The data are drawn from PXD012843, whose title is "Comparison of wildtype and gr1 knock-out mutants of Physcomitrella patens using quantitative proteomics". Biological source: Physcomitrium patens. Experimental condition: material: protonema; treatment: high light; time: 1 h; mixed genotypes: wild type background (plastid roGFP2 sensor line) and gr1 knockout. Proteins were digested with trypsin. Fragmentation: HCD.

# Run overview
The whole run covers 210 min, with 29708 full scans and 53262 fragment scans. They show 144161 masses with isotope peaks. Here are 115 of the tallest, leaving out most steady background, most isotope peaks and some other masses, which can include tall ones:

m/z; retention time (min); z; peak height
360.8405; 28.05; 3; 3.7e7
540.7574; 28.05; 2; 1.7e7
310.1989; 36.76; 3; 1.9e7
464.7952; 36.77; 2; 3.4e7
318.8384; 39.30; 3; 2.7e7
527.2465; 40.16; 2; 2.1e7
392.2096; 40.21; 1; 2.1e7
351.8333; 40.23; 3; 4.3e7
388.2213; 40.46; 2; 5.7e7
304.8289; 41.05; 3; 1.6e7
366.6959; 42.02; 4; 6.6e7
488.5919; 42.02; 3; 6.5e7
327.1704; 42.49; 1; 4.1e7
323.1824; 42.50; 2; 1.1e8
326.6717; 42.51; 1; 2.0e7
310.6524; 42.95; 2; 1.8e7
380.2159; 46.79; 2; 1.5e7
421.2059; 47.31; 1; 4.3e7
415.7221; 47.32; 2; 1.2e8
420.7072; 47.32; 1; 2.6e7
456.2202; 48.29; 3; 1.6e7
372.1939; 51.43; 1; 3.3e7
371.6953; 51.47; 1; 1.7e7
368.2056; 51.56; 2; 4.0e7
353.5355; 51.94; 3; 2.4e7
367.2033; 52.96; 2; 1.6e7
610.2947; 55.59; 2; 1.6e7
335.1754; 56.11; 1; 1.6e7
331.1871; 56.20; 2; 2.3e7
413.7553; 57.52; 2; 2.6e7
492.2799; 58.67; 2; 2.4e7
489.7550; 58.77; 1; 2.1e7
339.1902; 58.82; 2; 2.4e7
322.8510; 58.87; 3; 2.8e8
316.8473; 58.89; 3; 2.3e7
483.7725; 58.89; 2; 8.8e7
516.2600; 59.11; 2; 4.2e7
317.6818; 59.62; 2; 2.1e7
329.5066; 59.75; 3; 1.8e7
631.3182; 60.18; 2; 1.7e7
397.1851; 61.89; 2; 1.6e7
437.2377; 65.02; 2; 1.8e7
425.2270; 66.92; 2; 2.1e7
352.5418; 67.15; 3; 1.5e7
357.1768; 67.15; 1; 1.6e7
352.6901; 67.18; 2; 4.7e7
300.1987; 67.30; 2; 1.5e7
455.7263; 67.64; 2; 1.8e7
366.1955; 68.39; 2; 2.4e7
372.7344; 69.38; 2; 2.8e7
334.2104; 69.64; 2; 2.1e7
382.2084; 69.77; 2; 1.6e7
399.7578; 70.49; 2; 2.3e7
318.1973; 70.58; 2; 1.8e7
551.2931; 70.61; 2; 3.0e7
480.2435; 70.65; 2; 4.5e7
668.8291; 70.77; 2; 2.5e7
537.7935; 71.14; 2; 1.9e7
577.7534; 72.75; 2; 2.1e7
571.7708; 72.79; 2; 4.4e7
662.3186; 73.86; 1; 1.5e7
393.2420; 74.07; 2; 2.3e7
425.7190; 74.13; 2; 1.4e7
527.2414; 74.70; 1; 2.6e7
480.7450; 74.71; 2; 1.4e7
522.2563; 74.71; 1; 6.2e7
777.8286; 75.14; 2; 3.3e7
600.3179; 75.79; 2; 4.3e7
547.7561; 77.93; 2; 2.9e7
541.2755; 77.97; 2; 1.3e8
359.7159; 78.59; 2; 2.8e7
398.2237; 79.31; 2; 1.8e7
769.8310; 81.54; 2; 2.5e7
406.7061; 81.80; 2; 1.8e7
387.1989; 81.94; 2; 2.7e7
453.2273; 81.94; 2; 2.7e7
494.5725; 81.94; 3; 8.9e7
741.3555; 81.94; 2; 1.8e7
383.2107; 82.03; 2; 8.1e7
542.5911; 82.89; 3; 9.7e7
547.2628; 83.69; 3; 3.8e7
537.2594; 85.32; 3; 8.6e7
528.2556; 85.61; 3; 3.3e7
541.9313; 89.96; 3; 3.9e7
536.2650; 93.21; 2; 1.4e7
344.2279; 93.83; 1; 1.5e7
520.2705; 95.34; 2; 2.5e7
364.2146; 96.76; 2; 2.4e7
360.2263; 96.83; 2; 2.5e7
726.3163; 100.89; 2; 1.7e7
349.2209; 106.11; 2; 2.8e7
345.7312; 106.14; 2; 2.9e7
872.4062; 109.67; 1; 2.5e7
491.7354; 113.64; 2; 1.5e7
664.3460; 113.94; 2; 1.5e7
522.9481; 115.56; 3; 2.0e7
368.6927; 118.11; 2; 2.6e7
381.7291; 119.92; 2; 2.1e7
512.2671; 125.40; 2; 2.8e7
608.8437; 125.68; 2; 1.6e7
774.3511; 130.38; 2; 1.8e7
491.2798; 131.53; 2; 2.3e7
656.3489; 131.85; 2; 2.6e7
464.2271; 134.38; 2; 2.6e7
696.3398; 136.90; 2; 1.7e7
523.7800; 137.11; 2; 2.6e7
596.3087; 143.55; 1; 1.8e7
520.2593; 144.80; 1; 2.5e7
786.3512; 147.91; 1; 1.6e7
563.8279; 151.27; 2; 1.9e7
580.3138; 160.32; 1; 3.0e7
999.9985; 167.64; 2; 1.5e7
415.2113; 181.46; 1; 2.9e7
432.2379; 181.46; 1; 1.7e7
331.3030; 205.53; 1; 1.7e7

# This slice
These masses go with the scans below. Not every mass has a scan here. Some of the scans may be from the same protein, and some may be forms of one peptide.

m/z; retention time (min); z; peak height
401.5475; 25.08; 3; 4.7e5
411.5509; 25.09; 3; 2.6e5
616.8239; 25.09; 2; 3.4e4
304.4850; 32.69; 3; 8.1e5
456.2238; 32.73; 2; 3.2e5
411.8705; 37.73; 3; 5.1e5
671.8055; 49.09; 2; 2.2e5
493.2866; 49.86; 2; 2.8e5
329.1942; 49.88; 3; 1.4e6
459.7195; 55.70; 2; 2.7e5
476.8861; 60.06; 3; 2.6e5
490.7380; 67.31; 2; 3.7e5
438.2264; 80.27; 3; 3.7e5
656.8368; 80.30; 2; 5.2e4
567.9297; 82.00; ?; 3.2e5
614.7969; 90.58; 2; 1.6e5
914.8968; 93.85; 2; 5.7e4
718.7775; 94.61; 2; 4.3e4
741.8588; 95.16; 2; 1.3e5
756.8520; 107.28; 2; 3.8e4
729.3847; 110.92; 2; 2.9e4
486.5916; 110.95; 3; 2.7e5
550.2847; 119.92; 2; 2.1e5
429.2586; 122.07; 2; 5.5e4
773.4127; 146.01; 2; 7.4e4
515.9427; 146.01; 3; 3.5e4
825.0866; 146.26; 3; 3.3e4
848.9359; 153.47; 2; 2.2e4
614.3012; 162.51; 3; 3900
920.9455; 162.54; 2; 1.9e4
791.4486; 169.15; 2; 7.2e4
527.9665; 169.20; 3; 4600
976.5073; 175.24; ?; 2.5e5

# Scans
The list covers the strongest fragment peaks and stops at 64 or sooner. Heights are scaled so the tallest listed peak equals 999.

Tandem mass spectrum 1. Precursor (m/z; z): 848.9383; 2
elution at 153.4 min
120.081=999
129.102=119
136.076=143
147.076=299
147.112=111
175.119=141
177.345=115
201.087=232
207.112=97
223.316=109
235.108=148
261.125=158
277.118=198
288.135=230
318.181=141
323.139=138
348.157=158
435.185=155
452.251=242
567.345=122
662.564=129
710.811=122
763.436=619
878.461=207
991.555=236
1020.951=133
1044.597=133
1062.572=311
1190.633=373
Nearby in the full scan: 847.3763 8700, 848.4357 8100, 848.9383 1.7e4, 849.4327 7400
Ion assignments:
immonium F: 120.081
y1-18: 129.102
y1: 147.112
internal EA: 201.087
internal SF-28: 207.112
internal SF: 235.108
internal FE: 277.118
b3-18: 288.135
internal FEA: 348.157
b4: 435.185
y4: 452.251
y7: 763.436
y8: 878.461
y9: 991.555
y10: 1062.572
y12: 1190.633
Possible sequences:
1. ASFEAGAALDPTISAFK as its M+1 isotope (firm)

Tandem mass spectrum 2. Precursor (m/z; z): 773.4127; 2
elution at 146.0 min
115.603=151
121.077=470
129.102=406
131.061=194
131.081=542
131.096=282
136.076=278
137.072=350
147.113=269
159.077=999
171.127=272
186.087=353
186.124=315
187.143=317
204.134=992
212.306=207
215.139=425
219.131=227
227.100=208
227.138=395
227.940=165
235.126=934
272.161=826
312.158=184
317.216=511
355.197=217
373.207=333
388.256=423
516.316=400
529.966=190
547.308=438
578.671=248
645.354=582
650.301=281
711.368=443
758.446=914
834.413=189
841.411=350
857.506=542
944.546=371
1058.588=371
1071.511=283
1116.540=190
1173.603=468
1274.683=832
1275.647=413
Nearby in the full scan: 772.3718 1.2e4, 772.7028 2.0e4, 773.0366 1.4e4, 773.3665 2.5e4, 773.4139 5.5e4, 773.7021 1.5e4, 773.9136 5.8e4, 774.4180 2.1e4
Ion assignments:
y1-18: 129.102
a2: 131.081
y1: 147.113
b2: 159.077
y2-18: 186.124
internal LT-28: 187.143
y2: 204.134
internal LT: 215.139
b3: 272.161
y3: 317.216
b4-18: 355.197
b4: 373.207
y4: 388.256
y5: 516.316
y6: 645.354
y7: 758.446
y8: 857.506
y9: 944.546
y10: 1058.588
y11: 1173.603
Possible sequences:
1. SALTDNSVIEQALGK (firm)

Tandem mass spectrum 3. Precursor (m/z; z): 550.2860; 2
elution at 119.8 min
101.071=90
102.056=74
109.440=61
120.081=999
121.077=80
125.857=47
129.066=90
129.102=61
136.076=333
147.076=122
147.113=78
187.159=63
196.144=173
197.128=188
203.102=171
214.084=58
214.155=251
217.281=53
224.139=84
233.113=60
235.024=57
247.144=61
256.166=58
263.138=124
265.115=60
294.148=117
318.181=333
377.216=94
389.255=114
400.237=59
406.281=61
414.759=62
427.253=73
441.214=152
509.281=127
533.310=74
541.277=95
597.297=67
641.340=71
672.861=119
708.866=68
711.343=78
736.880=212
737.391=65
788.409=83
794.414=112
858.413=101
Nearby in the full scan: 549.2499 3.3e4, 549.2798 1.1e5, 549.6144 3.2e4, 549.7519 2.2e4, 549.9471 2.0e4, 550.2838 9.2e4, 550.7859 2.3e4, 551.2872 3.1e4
Ion assignments:
a1: 101.071
immonium F: 120.081
y1-18: 129.102
y1: 147.113
a2: 214.155
b2-18: 224.139
y2: 294.148
y3-64: 377.216
y3: 441.214
precursor-18^2+: 541.277
y5: 597.297
b6-18: 641.340
y6: 711.343
b7-18: 788.409
y7-64: 794.414
y7: 858.413
Possible sequences:
1. QIFNGVFM(ox)K (firm)

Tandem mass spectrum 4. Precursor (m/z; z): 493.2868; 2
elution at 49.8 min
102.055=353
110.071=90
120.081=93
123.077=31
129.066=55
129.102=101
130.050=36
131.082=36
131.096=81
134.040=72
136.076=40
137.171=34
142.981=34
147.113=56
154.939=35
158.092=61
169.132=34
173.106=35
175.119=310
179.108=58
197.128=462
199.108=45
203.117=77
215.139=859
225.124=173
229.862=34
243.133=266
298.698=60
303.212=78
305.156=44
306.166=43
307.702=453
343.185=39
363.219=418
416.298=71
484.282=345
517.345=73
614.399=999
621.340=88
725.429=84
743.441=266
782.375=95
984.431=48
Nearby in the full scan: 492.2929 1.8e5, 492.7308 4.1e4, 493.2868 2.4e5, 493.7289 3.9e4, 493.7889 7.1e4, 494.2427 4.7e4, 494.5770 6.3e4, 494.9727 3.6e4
Ion assignments:
a1: 102.055
y1-17: 158.092
y1: 175.119
internal PT: 199.108
a2: 215.139
b2-18: 225.124
b2: 243.133
y5-18^2+: 298.698
y2: 303.212
y5^2+: 307.702
y6-18^2+: 363.219
y3: 416.298
precursor-18^2+: 484.282
y4: 517.345
y5: 614.399
y6-18: 725.429
y6: 743.441
Possible sequences:
1. EIEPTLKR (good)

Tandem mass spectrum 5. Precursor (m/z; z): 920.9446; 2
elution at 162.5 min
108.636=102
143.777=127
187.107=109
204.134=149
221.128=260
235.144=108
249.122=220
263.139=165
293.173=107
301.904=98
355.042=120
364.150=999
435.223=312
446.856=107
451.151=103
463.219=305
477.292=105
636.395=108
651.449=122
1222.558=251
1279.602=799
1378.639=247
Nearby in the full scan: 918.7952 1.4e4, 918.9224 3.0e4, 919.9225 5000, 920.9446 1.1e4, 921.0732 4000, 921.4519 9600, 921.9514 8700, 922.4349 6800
Ion assignments:
y2-17: 187.107
y2: 204.134
a2: 221.128
b2: 249.122
b3: 364.150
a4: 435.223
b4: 463.219
y11: 1222.558
y12: 1279.602
Possible sequences:
1. TFDVVGPVC(cam)ESADFLGK (good)

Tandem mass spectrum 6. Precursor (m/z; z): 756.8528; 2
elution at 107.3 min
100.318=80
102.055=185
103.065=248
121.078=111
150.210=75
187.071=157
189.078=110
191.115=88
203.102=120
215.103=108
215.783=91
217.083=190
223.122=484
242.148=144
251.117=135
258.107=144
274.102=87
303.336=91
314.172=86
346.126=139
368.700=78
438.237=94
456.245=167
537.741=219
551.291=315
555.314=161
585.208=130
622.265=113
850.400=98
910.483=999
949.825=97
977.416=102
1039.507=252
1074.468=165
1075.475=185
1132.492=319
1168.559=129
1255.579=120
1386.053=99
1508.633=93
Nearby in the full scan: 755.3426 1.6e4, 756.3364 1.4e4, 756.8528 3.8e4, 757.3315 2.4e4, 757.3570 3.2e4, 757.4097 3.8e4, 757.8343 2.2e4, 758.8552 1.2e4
Ion assignments:
immonium E: 102.055
b3: 258.107
internal GES: 274.102
y4: 551.291
b6-18: 585.208
y7: 910.483
y8: 1039.507
y9: 1168.559
y10: 1255.579
Possible sequences:
1. AGESEEPYVFQTR (good)

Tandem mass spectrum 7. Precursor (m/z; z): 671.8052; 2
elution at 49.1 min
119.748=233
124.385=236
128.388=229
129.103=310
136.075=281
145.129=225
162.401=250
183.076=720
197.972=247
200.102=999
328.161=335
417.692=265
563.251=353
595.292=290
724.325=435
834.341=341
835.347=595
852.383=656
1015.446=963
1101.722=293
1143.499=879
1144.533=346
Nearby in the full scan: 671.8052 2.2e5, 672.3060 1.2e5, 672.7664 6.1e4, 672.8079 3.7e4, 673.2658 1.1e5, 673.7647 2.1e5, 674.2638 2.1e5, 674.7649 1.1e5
Ion assignments:
immonium Y: 136.075
b2-17: 183.076
b2: 200.102
b3: 328.161
y6-18^2+: 417.692
y8-18^2+: 563.251
y5: 724.325
y6: 852.383
y7: 1015.446
y8: 1143.499
Possible sequences:
1. AQQYQEEYQR (firm)

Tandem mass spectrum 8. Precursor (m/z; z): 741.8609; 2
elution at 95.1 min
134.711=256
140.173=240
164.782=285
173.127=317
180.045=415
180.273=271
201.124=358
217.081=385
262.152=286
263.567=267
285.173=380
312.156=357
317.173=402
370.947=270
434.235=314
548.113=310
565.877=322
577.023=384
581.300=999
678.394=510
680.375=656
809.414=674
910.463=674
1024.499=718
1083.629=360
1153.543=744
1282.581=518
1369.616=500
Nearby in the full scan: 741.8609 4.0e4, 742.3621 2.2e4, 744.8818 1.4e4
Ion assignments:
a2: 173.127
b2: 201.124
internal SE: 217.081
y2: 262.152
b3-18: 312.156
y4: 434.235
y5: 581.300
y6: 680.375
y7: 809.414
y8: 910.463
y9: 1024.499
y10: 1153.543
y11: 1282.581
y12: 1369.616
Possible sequences:
1. ISEENTEVFATSR (firm)

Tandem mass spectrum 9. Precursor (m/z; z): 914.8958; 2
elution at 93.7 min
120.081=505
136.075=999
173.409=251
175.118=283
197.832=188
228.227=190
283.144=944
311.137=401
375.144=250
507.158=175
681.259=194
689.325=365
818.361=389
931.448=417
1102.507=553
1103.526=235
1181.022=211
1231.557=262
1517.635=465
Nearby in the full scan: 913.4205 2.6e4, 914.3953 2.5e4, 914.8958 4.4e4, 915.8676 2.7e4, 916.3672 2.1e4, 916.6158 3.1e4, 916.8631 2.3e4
Ion assignments:
immonium F: 120.081
immonium Y: 136.075
y1: 175.118
a2: 283.144
b2: 311.137
y5: 689.325
y6: 818.361
y7: 931.448
y9: 1102.507
y10: 1231.557
y13: 1517.635
Possible sequences:
1. YFGNDEGNLEQEQER as its M+1 isotope (firm)

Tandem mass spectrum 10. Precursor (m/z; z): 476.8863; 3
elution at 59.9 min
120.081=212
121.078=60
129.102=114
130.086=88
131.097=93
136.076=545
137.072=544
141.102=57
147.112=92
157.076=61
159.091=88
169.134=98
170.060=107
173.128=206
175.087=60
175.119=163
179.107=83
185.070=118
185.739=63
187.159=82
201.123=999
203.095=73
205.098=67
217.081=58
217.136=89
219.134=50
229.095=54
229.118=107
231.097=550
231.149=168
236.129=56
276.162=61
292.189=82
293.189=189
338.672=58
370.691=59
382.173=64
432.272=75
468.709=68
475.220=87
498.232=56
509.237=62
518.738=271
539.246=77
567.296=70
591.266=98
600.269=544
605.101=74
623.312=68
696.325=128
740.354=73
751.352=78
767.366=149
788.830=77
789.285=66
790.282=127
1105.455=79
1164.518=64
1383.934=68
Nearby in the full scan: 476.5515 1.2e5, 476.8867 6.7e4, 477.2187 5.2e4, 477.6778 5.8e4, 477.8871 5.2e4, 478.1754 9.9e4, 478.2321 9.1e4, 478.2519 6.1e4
Ion assignments:
immonium Y: 136.076
y1: 175.119
a2: 201.123
b2: 229.118
y5^2+: 338.672
y3: 432.272
y8^2+: 475.220
y9^2+: 518.738
y10-18^2+: 591.266
y10^2+: 600.269
Possible sequences:
1. DIYSSADEDTRR as its M+1 isotope (firm)

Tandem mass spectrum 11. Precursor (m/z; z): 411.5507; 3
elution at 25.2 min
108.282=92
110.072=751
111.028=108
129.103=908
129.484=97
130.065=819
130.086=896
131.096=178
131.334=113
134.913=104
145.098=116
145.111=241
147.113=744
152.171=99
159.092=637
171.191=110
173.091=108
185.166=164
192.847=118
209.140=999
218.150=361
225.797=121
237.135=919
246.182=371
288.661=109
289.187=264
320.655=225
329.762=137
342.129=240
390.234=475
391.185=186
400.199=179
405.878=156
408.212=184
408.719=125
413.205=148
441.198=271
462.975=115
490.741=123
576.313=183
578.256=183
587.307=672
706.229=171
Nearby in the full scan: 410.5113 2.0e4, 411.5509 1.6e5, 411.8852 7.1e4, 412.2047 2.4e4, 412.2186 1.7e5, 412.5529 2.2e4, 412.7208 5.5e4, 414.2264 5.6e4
Ion assignments:
y1-18: 129.103
y1-17: 130.086
y3^2+: 145.098
y1: 147.113
immonium W: 159.092
y2: 218.150
y5^2+: 288.661
y3: 289.187
b5-17^2+: 320.655
y4: 390.234
precursor-17^3+: 405.878
b6-18^2+: 413.205
y5: 576.313
Possible sequences:
1. KRDEQWTAAK (firm)

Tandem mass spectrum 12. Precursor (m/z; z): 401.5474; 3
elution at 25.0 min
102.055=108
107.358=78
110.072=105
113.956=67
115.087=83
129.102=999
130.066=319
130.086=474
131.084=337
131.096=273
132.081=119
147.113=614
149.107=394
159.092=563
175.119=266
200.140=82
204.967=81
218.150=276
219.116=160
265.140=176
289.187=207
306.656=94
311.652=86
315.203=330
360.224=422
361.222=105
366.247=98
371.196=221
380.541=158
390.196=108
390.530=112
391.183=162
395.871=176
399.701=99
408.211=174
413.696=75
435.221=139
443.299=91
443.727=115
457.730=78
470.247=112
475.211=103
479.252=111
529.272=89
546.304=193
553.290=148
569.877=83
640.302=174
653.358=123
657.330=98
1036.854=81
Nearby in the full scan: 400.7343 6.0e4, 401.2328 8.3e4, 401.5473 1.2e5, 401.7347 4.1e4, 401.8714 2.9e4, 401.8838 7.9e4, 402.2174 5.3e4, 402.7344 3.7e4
Ion assignments:
immonium E: 102.055
y1-18: 129.102
y1-17: 130.086
y1: 147.113
immonium W: 159.092
y2-18: 200.140
y2: 218.150
b4^2+: 265.140
y3: 289.187
y4: 360.224
precursor-17^3+: 395.871
b6-17^2+: 413.696
b7^2+: 457.730
b4: 529.272
y5: 546.304
b5-17: 640.302
b5: 657.330
Possible sequences:
1. KRDEQWAAAK (firm)

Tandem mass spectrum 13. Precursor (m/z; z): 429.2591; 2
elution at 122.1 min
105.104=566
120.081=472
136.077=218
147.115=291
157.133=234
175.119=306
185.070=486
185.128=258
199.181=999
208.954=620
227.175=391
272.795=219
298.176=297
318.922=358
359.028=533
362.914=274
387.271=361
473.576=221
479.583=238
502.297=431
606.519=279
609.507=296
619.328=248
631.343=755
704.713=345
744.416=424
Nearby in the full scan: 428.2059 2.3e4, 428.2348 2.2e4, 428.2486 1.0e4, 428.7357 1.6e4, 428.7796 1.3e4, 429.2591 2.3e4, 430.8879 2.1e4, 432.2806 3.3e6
Ion assignments:
y1: 175.119
a2: 199.181
b2: 227.175
y3: 387.271
y4: 502.297
y5: 631.343
y6: 744.416
Possible sequences:
1. LLEDLVR (tentative)
2. LLEDIVR (tentative)

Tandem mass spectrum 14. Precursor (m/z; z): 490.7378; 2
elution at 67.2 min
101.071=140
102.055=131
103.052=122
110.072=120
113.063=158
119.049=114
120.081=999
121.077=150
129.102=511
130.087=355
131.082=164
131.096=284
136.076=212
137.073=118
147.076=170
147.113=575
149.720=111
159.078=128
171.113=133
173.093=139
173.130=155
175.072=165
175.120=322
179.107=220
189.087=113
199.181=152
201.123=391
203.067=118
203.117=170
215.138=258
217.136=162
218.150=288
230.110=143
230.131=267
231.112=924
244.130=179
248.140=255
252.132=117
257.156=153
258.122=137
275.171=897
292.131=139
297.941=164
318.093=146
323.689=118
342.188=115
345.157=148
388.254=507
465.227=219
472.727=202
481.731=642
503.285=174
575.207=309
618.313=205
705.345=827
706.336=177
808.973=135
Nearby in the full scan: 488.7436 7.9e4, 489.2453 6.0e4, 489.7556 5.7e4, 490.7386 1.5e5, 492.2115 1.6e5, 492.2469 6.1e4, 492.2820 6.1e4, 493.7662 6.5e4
Ion assignments:
a1: 101.071
immonium F: 120.081
y1-18: 129.102
y1-17: 130.087
y1: 147.113
internal IG: 171.113
internal SD-28: 175.072
y2-17: 201.123
internal SD: 203.067
y2: 218.150
a2: 248.140
b2-18: 258.122
y3: 275.171
internal SDD: 318.093
b3-18: 345.157
y4: 388.254
precursor-18^2+: 481.731
y5: 503.285
b5-18: 575.207
y6: 618.313
y7: 705.345
Possible sequences:
1. QFSDDIGAK (firm)

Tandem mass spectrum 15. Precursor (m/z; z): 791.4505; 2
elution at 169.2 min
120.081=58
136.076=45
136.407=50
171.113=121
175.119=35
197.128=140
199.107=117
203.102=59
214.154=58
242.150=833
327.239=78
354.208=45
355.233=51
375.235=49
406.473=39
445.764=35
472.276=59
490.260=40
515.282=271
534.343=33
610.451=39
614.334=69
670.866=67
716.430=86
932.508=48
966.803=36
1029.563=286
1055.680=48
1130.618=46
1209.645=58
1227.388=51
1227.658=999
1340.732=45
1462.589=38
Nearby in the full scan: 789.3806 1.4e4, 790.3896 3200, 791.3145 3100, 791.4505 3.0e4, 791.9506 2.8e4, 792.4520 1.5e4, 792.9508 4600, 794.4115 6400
Ion assignments:
internal PT-28: 171.113
y1: 175.119
internal PT: 199.107
a3: 214.154
b3: 242.150
a4: 327.239
b4: 355.233
y3: 375.235
y4: 490.260
y9^2+: 515.282
y11^2+: 614.334
y12^2+: 670.866
y6: 716.430
y8: 932.508
y9: 1029.563
y10: 1130.618
y11-18: 1209.645
y11: 1227.658
y12: 1340.732
Possible sequences:
1. GAILPTPTDLIDTVR (firm)

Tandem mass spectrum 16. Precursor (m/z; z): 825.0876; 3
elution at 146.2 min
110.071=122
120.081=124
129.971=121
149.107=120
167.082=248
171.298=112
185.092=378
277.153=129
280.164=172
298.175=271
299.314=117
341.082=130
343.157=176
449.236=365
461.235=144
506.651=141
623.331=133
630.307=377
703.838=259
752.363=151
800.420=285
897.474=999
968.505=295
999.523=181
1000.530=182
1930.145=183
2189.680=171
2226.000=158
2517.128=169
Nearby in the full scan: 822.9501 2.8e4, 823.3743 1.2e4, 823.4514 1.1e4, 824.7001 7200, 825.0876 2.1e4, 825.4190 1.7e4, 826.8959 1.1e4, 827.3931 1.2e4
Ion assignments:
immonium H: 110.071
immonium F: 120.081
b2-18: 167.082
b2: 185.092
internal LY: 277.153
b3-18: 280.164
b3: 298.175
y9^2+: 449.236
b4: 461.235
b11^2+: 630.307
b12^2+: 703.838
b7: 752.363
y8: 800.420
y9: 897.474
y10: 968.505
Possible sequences:
1. PSLYGAYQHIEFVAPPAEGAEVK (good)

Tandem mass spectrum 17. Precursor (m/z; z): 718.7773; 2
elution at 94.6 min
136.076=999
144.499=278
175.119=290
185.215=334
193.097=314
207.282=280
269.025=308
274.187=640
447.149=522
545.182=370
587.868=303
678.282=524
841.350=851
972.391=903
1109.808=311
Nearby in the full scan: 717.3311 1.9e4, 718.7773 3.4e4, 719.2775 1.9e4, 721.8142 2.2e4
Ion assignments:
immonium Y: 136.076
y1: 175.119
y2: 274.187
b4-18: 447.149
y5: 678.282
y6: 841.350
y7: 972.391
Possible sequences:
1. EDGYMYC(cam)EDVR (firm)

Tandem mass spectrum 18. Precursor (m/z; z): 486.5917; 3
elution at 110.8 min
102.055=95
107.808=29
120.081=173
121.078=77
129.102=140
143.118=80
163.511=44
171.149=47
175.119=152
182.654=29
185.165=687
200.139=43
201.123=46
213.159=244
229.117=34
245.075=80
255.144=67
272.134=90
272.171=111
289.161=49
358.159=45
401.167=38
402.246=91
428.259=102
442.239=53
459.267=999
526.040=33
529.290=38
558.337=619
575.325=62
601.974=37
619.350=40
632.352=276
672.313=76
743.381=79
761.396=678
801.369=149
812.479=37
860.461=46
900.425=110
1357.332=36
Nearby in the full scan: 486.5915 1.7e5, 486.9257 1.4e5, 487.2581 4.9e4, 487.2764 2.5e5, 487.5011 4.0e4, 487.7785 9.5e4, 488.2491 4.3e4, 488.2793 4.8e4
Ion assignments:
immonium E: 102.055
y1: 175.119
b2: 200.139
internal LD-28: 201.123
internal LD: 229.117
internal DE: 245.075
y2-17: 272.134
y2: 289.161
internal DEL: 358.159
y3: 402.246
y4-17: 442.239
y4: 459.267
y5: 558.337
b6: 672.313
b7: 801.369
b8: 900.425
Possible sequences:
1. AKDELDEVVGLNR (firm)

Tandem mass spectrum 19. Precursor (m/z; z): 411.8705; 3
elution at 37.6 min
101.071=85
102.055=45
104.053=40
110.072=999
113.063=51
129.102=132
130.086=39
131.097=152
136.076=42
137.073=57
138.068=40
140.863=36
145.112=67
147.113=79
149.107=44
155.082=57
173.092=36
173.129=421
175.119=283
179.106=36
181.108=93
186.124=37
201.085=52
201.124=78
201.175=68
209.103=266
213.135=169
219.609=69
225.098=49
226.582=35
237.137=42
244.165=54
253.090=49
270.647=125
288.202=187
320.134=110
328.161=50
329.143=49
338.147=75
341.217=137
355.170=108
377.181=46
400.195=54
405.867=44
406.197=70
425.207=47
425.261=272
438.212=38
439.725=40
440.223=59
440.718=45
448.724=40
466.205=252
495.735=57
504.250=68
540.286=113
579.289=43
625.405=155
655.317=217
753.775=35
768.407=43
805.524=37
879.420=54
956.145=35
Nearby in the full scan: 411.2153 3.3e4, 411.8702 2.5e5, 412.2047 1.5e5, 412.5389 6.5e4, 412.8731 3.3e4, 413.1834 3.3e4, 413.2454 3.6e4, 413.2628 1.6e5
Ion assignments:
immonium Q: 101.071
immonium E: 102.055
immonium H: 110.072
internal AE-28: 173.092
y1: 175.119
a2: 181.108
internal AE: 201.085
b2: 209.103
y3^2+: 213.135
y4^2+: 270.647
y2: 288.202
b3-18: 320.134
y5^2+: 328.161
internal AEQ: 329.143
b3: 338.147
precursor-18^3+: 405.867
precursor-17^3+: 406.197
y3: 425.261
a4: 438.212
y7-18^2+: 439.725
y7-17^2+: 440.223
b4: 466.205
y8-18^2+: 504.250
y4: 540.286
b5: 579.289
y5: 655.317
y6: 768.407
Possible sequences:
1. HAEQLDDHIR (firm)

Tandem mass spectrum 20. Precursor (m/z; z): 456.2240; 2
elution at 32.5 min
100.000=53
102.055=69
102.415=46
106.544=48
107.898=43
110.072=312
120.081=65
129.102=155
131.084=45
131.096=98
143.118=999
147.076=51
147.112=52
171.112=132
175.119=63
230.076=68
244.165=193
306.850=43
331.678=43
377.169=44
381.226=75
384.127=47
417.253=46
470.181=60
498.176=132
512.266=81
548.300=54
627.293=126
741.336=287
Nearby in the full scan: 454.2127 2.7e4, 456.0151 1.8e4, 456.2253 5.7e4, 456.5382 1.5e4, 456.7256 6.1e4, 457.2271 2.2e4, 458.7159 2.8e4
Ion assignments:
immonium H: 110.072
y1-18: 129.102
a2: 143.118
y1: 147.112
b2: 171.112
internal ND: 230.076
y2: 244.165
y3: 381.226
internal NDMH: 498.176
y4: 512.266
y5: 627.293
y6: 741.336
Possible sequences:
1. GINDMHPK (firm)

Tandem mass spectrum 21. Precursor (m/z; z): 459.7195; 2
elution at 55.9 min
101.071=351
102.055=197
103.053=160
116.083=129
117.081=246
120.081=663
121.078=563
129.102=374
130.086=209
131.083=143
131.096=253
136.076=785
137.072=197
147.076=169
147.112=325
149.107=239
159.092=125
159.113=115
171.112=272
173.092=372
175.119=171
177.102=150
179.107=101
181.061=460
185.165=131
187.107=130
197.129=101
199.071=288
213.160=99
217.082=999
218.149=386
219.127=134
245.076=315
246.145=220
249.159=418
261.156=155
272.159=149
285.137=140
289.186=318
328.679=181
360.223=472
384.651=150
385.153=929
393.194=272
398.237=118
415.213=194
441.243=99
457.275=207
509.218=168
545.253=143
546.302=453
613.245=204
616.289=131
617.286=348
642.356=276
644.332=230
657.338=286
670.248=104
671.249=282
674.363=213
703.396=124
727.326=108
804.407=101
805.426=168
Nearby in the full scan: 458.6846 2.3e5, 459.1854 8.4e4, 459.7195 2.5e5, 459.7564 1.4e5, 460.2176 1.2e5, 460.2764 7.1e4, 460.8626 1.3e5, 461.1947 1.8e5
Relative to scan 12, this peptide measures about 284.20 Da lighter. The peaks in common include scan 12's y1, y2, y3, y4 and y5. Moved by the same mass: scan 12's b4 to 245.076 (b2 here).
Ion assignments:
immonium Q: 101.071
immonium E: 102.055
y1-18: 129.102
y1-17: 130.086
y1: 147.112
immonium W: 159.092
a2: 217.082
y2: 218.149
b2: 245.076
y3-17: 272.159
y3: 289.186
y4: 360.223
y5: 546.302
y6-17: 657.338
y6: 674.363
Possible sequences:
1. DEQWAAAK (firm)

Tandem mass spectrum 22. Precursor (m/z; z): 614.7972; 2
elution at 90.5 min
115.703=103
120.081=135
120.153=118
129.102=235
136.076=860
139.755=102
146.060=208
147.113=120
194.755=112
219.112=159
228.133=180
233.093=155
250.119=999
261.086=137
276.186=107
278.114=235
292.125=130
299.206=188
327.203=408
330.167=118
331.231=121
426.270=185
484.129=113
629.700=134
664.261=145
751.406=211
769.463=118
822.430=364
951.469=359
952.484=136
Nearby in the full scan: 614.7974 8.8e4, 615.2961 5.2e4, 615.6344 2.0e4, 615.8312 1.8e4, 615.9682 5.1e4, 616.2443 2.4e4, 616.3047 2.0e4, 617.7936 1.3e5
Ion assignments:
y1-18: 129.102
immonium Y: 136.076
y1: 147.113
a2: 250.119
b2-17: 261.086
b2: 278.114
y3: 331.231
y6: 751.406
y7: 822.430
y8: 951.469
Possible sequences:
1. NYEAYQEALK (firm)

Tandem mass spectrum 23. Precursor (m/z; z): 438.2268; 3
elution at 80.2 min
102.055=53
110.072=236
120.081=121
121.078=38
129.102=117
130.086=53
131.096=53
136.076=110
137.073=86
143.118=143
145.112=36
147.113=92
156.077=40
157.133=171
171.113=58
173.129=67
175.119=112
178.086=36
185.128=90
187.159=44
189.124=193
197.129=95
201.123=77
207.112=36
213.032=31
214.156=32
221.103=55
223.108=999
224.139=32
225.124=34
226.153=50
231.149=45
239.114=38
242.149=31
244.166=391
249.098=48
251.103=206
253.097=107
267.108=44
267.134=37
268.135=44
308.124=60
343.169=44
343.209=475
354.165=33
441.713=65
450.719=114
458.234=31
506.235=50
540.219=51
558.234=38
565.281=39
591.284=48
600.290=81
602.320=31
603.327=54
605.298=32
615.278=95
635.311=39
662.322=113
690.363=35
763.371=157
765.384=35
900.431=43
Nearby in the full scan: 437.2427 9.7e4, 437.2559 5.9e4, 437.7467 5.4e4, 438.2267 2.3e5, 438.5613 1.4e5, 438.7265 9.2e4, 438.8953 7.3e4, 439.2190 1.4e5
Ion assignments:
immonium E: 102.055
immonium H: 110.072
immonium F: 120.081
a2: 157.133
y1: 175.119
b2: 185.128
y3: 343.209
y8-18^2+: 441.713
y8^2+: 450.719
y4: 458.234
y9-18^2+: 506.235
y11-18^2+: 591.284
y11^2+: 600.290
y5: 605.298
y6: 662.322
b7-18: 690.363
y7: 763.371
y8: 900.431
Possible sequences:
1. LAVEHTGFDPAR (firm)

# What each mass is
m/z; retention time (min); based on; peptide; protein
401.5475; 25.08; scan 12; KRDEQWAAAK; Uncharacterized protein (A9T4E1)
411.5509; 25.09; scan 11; KRDEQWTAAK; a variant or close relative of Uncharacterized protein (A9T4E1)
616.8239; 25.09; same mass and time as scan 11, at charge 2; KRDEQWTAAK; a variant or close relative of Uncharacterized protein (A9T4E1)
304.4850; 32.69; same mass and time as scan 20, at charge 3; GINDMHPK; Uncharacterized protein (A9T4E1)
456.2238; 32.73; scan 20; GINDMHPK; Uncharacterized protein (A9T4E1)
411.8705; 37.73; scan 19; HAEQLDDHIR; diaminopimelate decarboxylase (A0A2K1IJN2)
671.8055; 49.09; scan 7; AQQYQEEYQR; a variant or close relative of Uncharacterized protein (A9T4E1)
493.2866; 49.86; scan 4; EIEPTLKR; H(+)-exporting diphosphatase (A0A7I4BQI3)
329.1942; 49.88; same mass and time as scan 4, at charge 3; EIEPTLKR; H(+)-exporting diphosphatase (A0A7I4BQI3)
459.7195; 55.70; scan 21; DEQWAAAK; Uncharacterized protein (A9T4E1)
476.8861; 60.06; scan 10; DIYSSADEDTRR as its M+1 isotope; SGT1-like protein (A0A2K1IN92)
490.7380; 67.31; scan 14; QFSDDIGAK; Cytochrome P450 (A0A2K1JTQ0)
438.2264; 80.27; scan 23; LAVEHTGFDPAR; diaminopimelate decarboxylase (A0A2K1IJN2)
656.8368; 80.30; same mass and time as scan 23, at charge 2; LAVEHTGFDPAR; diaminopimelate decarboxylase (A0A2K1IJN2)
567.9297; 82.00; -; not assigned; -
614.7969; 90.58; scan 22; NYEAYQEALK; diaminopimelate decarboxylase (A0A2K1IJN2)
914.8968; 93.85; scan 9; YFGNDEGNLEQEQER as its M+1 isotope; Cytochrome P450 (A0A2K1JTQ0)
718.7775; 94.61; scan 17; EDGYMYC(cam)EDVR; diaminopimelate decarboxylase (A0A2K1IJN2)
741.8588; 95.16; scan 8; ISEENTEVFATSR; SGT1-like protein (A0A2K1IN92)
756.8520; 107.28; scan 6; AGESEEPYVFQTR; SGT1-like protein (A0A2K1IN92)
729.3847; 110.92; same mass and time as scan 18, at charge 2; AKDELDEVVGLNR; Cytochrome P450 (A0A2K1JTQ0)
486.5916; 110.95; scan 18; AKDELDEVVGLNR; Cytochrome P450 (A0A2K1JTQ0)
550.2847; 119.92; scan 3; QIFNGVFM(ox)K; Uncharacterized protein (A9T4E1)
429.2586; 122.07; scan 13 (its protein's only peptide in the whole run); LLEDLVR (I or L uncertain); Gamma-tubulin complex component (A0A2K1IHT3) (rests on one peptide)
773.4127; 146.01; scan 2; SALTDNSVIEQALGK; Uncharacterized protein (A9T4E1)
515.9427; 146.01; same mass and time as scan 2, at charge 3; SALTDNSVIEQALGK; Uncharacterized protein (A9T4E1)
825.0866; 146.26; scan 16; PSLYGAYQHIEFVAPPAEGAEVK; diaminopimelate decarboxylase (A0A2K1IJN2)
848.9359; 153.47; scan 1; ASFEAGAALDPTISAFK as its M+1 isotope; SGT1-like protein (A0A2K1IN92)
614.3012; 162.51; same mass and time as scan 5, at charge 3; TFDVVGPVC(cam)ESADFLGK; diaminopimelate decarboxylase (A0A2K1IJN2)
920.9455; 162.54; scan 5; TFDVVGPVC(cam)ESADFLGK; diaminopimelate decarboxylase (A0A2K1IJN2)
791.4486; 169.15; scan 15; GAILPTPTDLIDTVR; diaminopimelate decarboxylase (A0A2K1IJN2)
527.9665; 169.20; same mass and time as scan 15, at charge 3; GAILPTPTDLIDTVR; diaminopimelate decarboxylase (A0A2K1IJN2)
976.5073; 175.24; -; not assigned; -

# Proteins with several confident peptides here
- Scans 1, 6, 8 and 10: 4 peptides of SGT1-like protein (LOC112275288, A0A2K1IN92). These scans cover residues 96-112, 122-134, 228-240 and 333-344 of its 385 residues.
- Scans 2, 3, 7, 11, 12, 20 and 21: 7 peptides of Uncharacterized protein (LOC112284582, A9T4E1) or of its close relatives.
- Scans 5, 15, 16, 17, 19, 22 and 23: 7 peptides of diaminopimelate decarboxylase (LOC112275933, A0A2K1IJN2). These scans cover residues 98-108, 134-143, 182-193, 343-357, 410-449 and 501-510 of its 515 residues.
- Scans 9, 14 and 18: 3 peptides of Cytochrome P450 (LOC112288338, A0A2K1JTQ0). These scans cover residues 200-214, 258-266 and 346-358 of its 525 residues.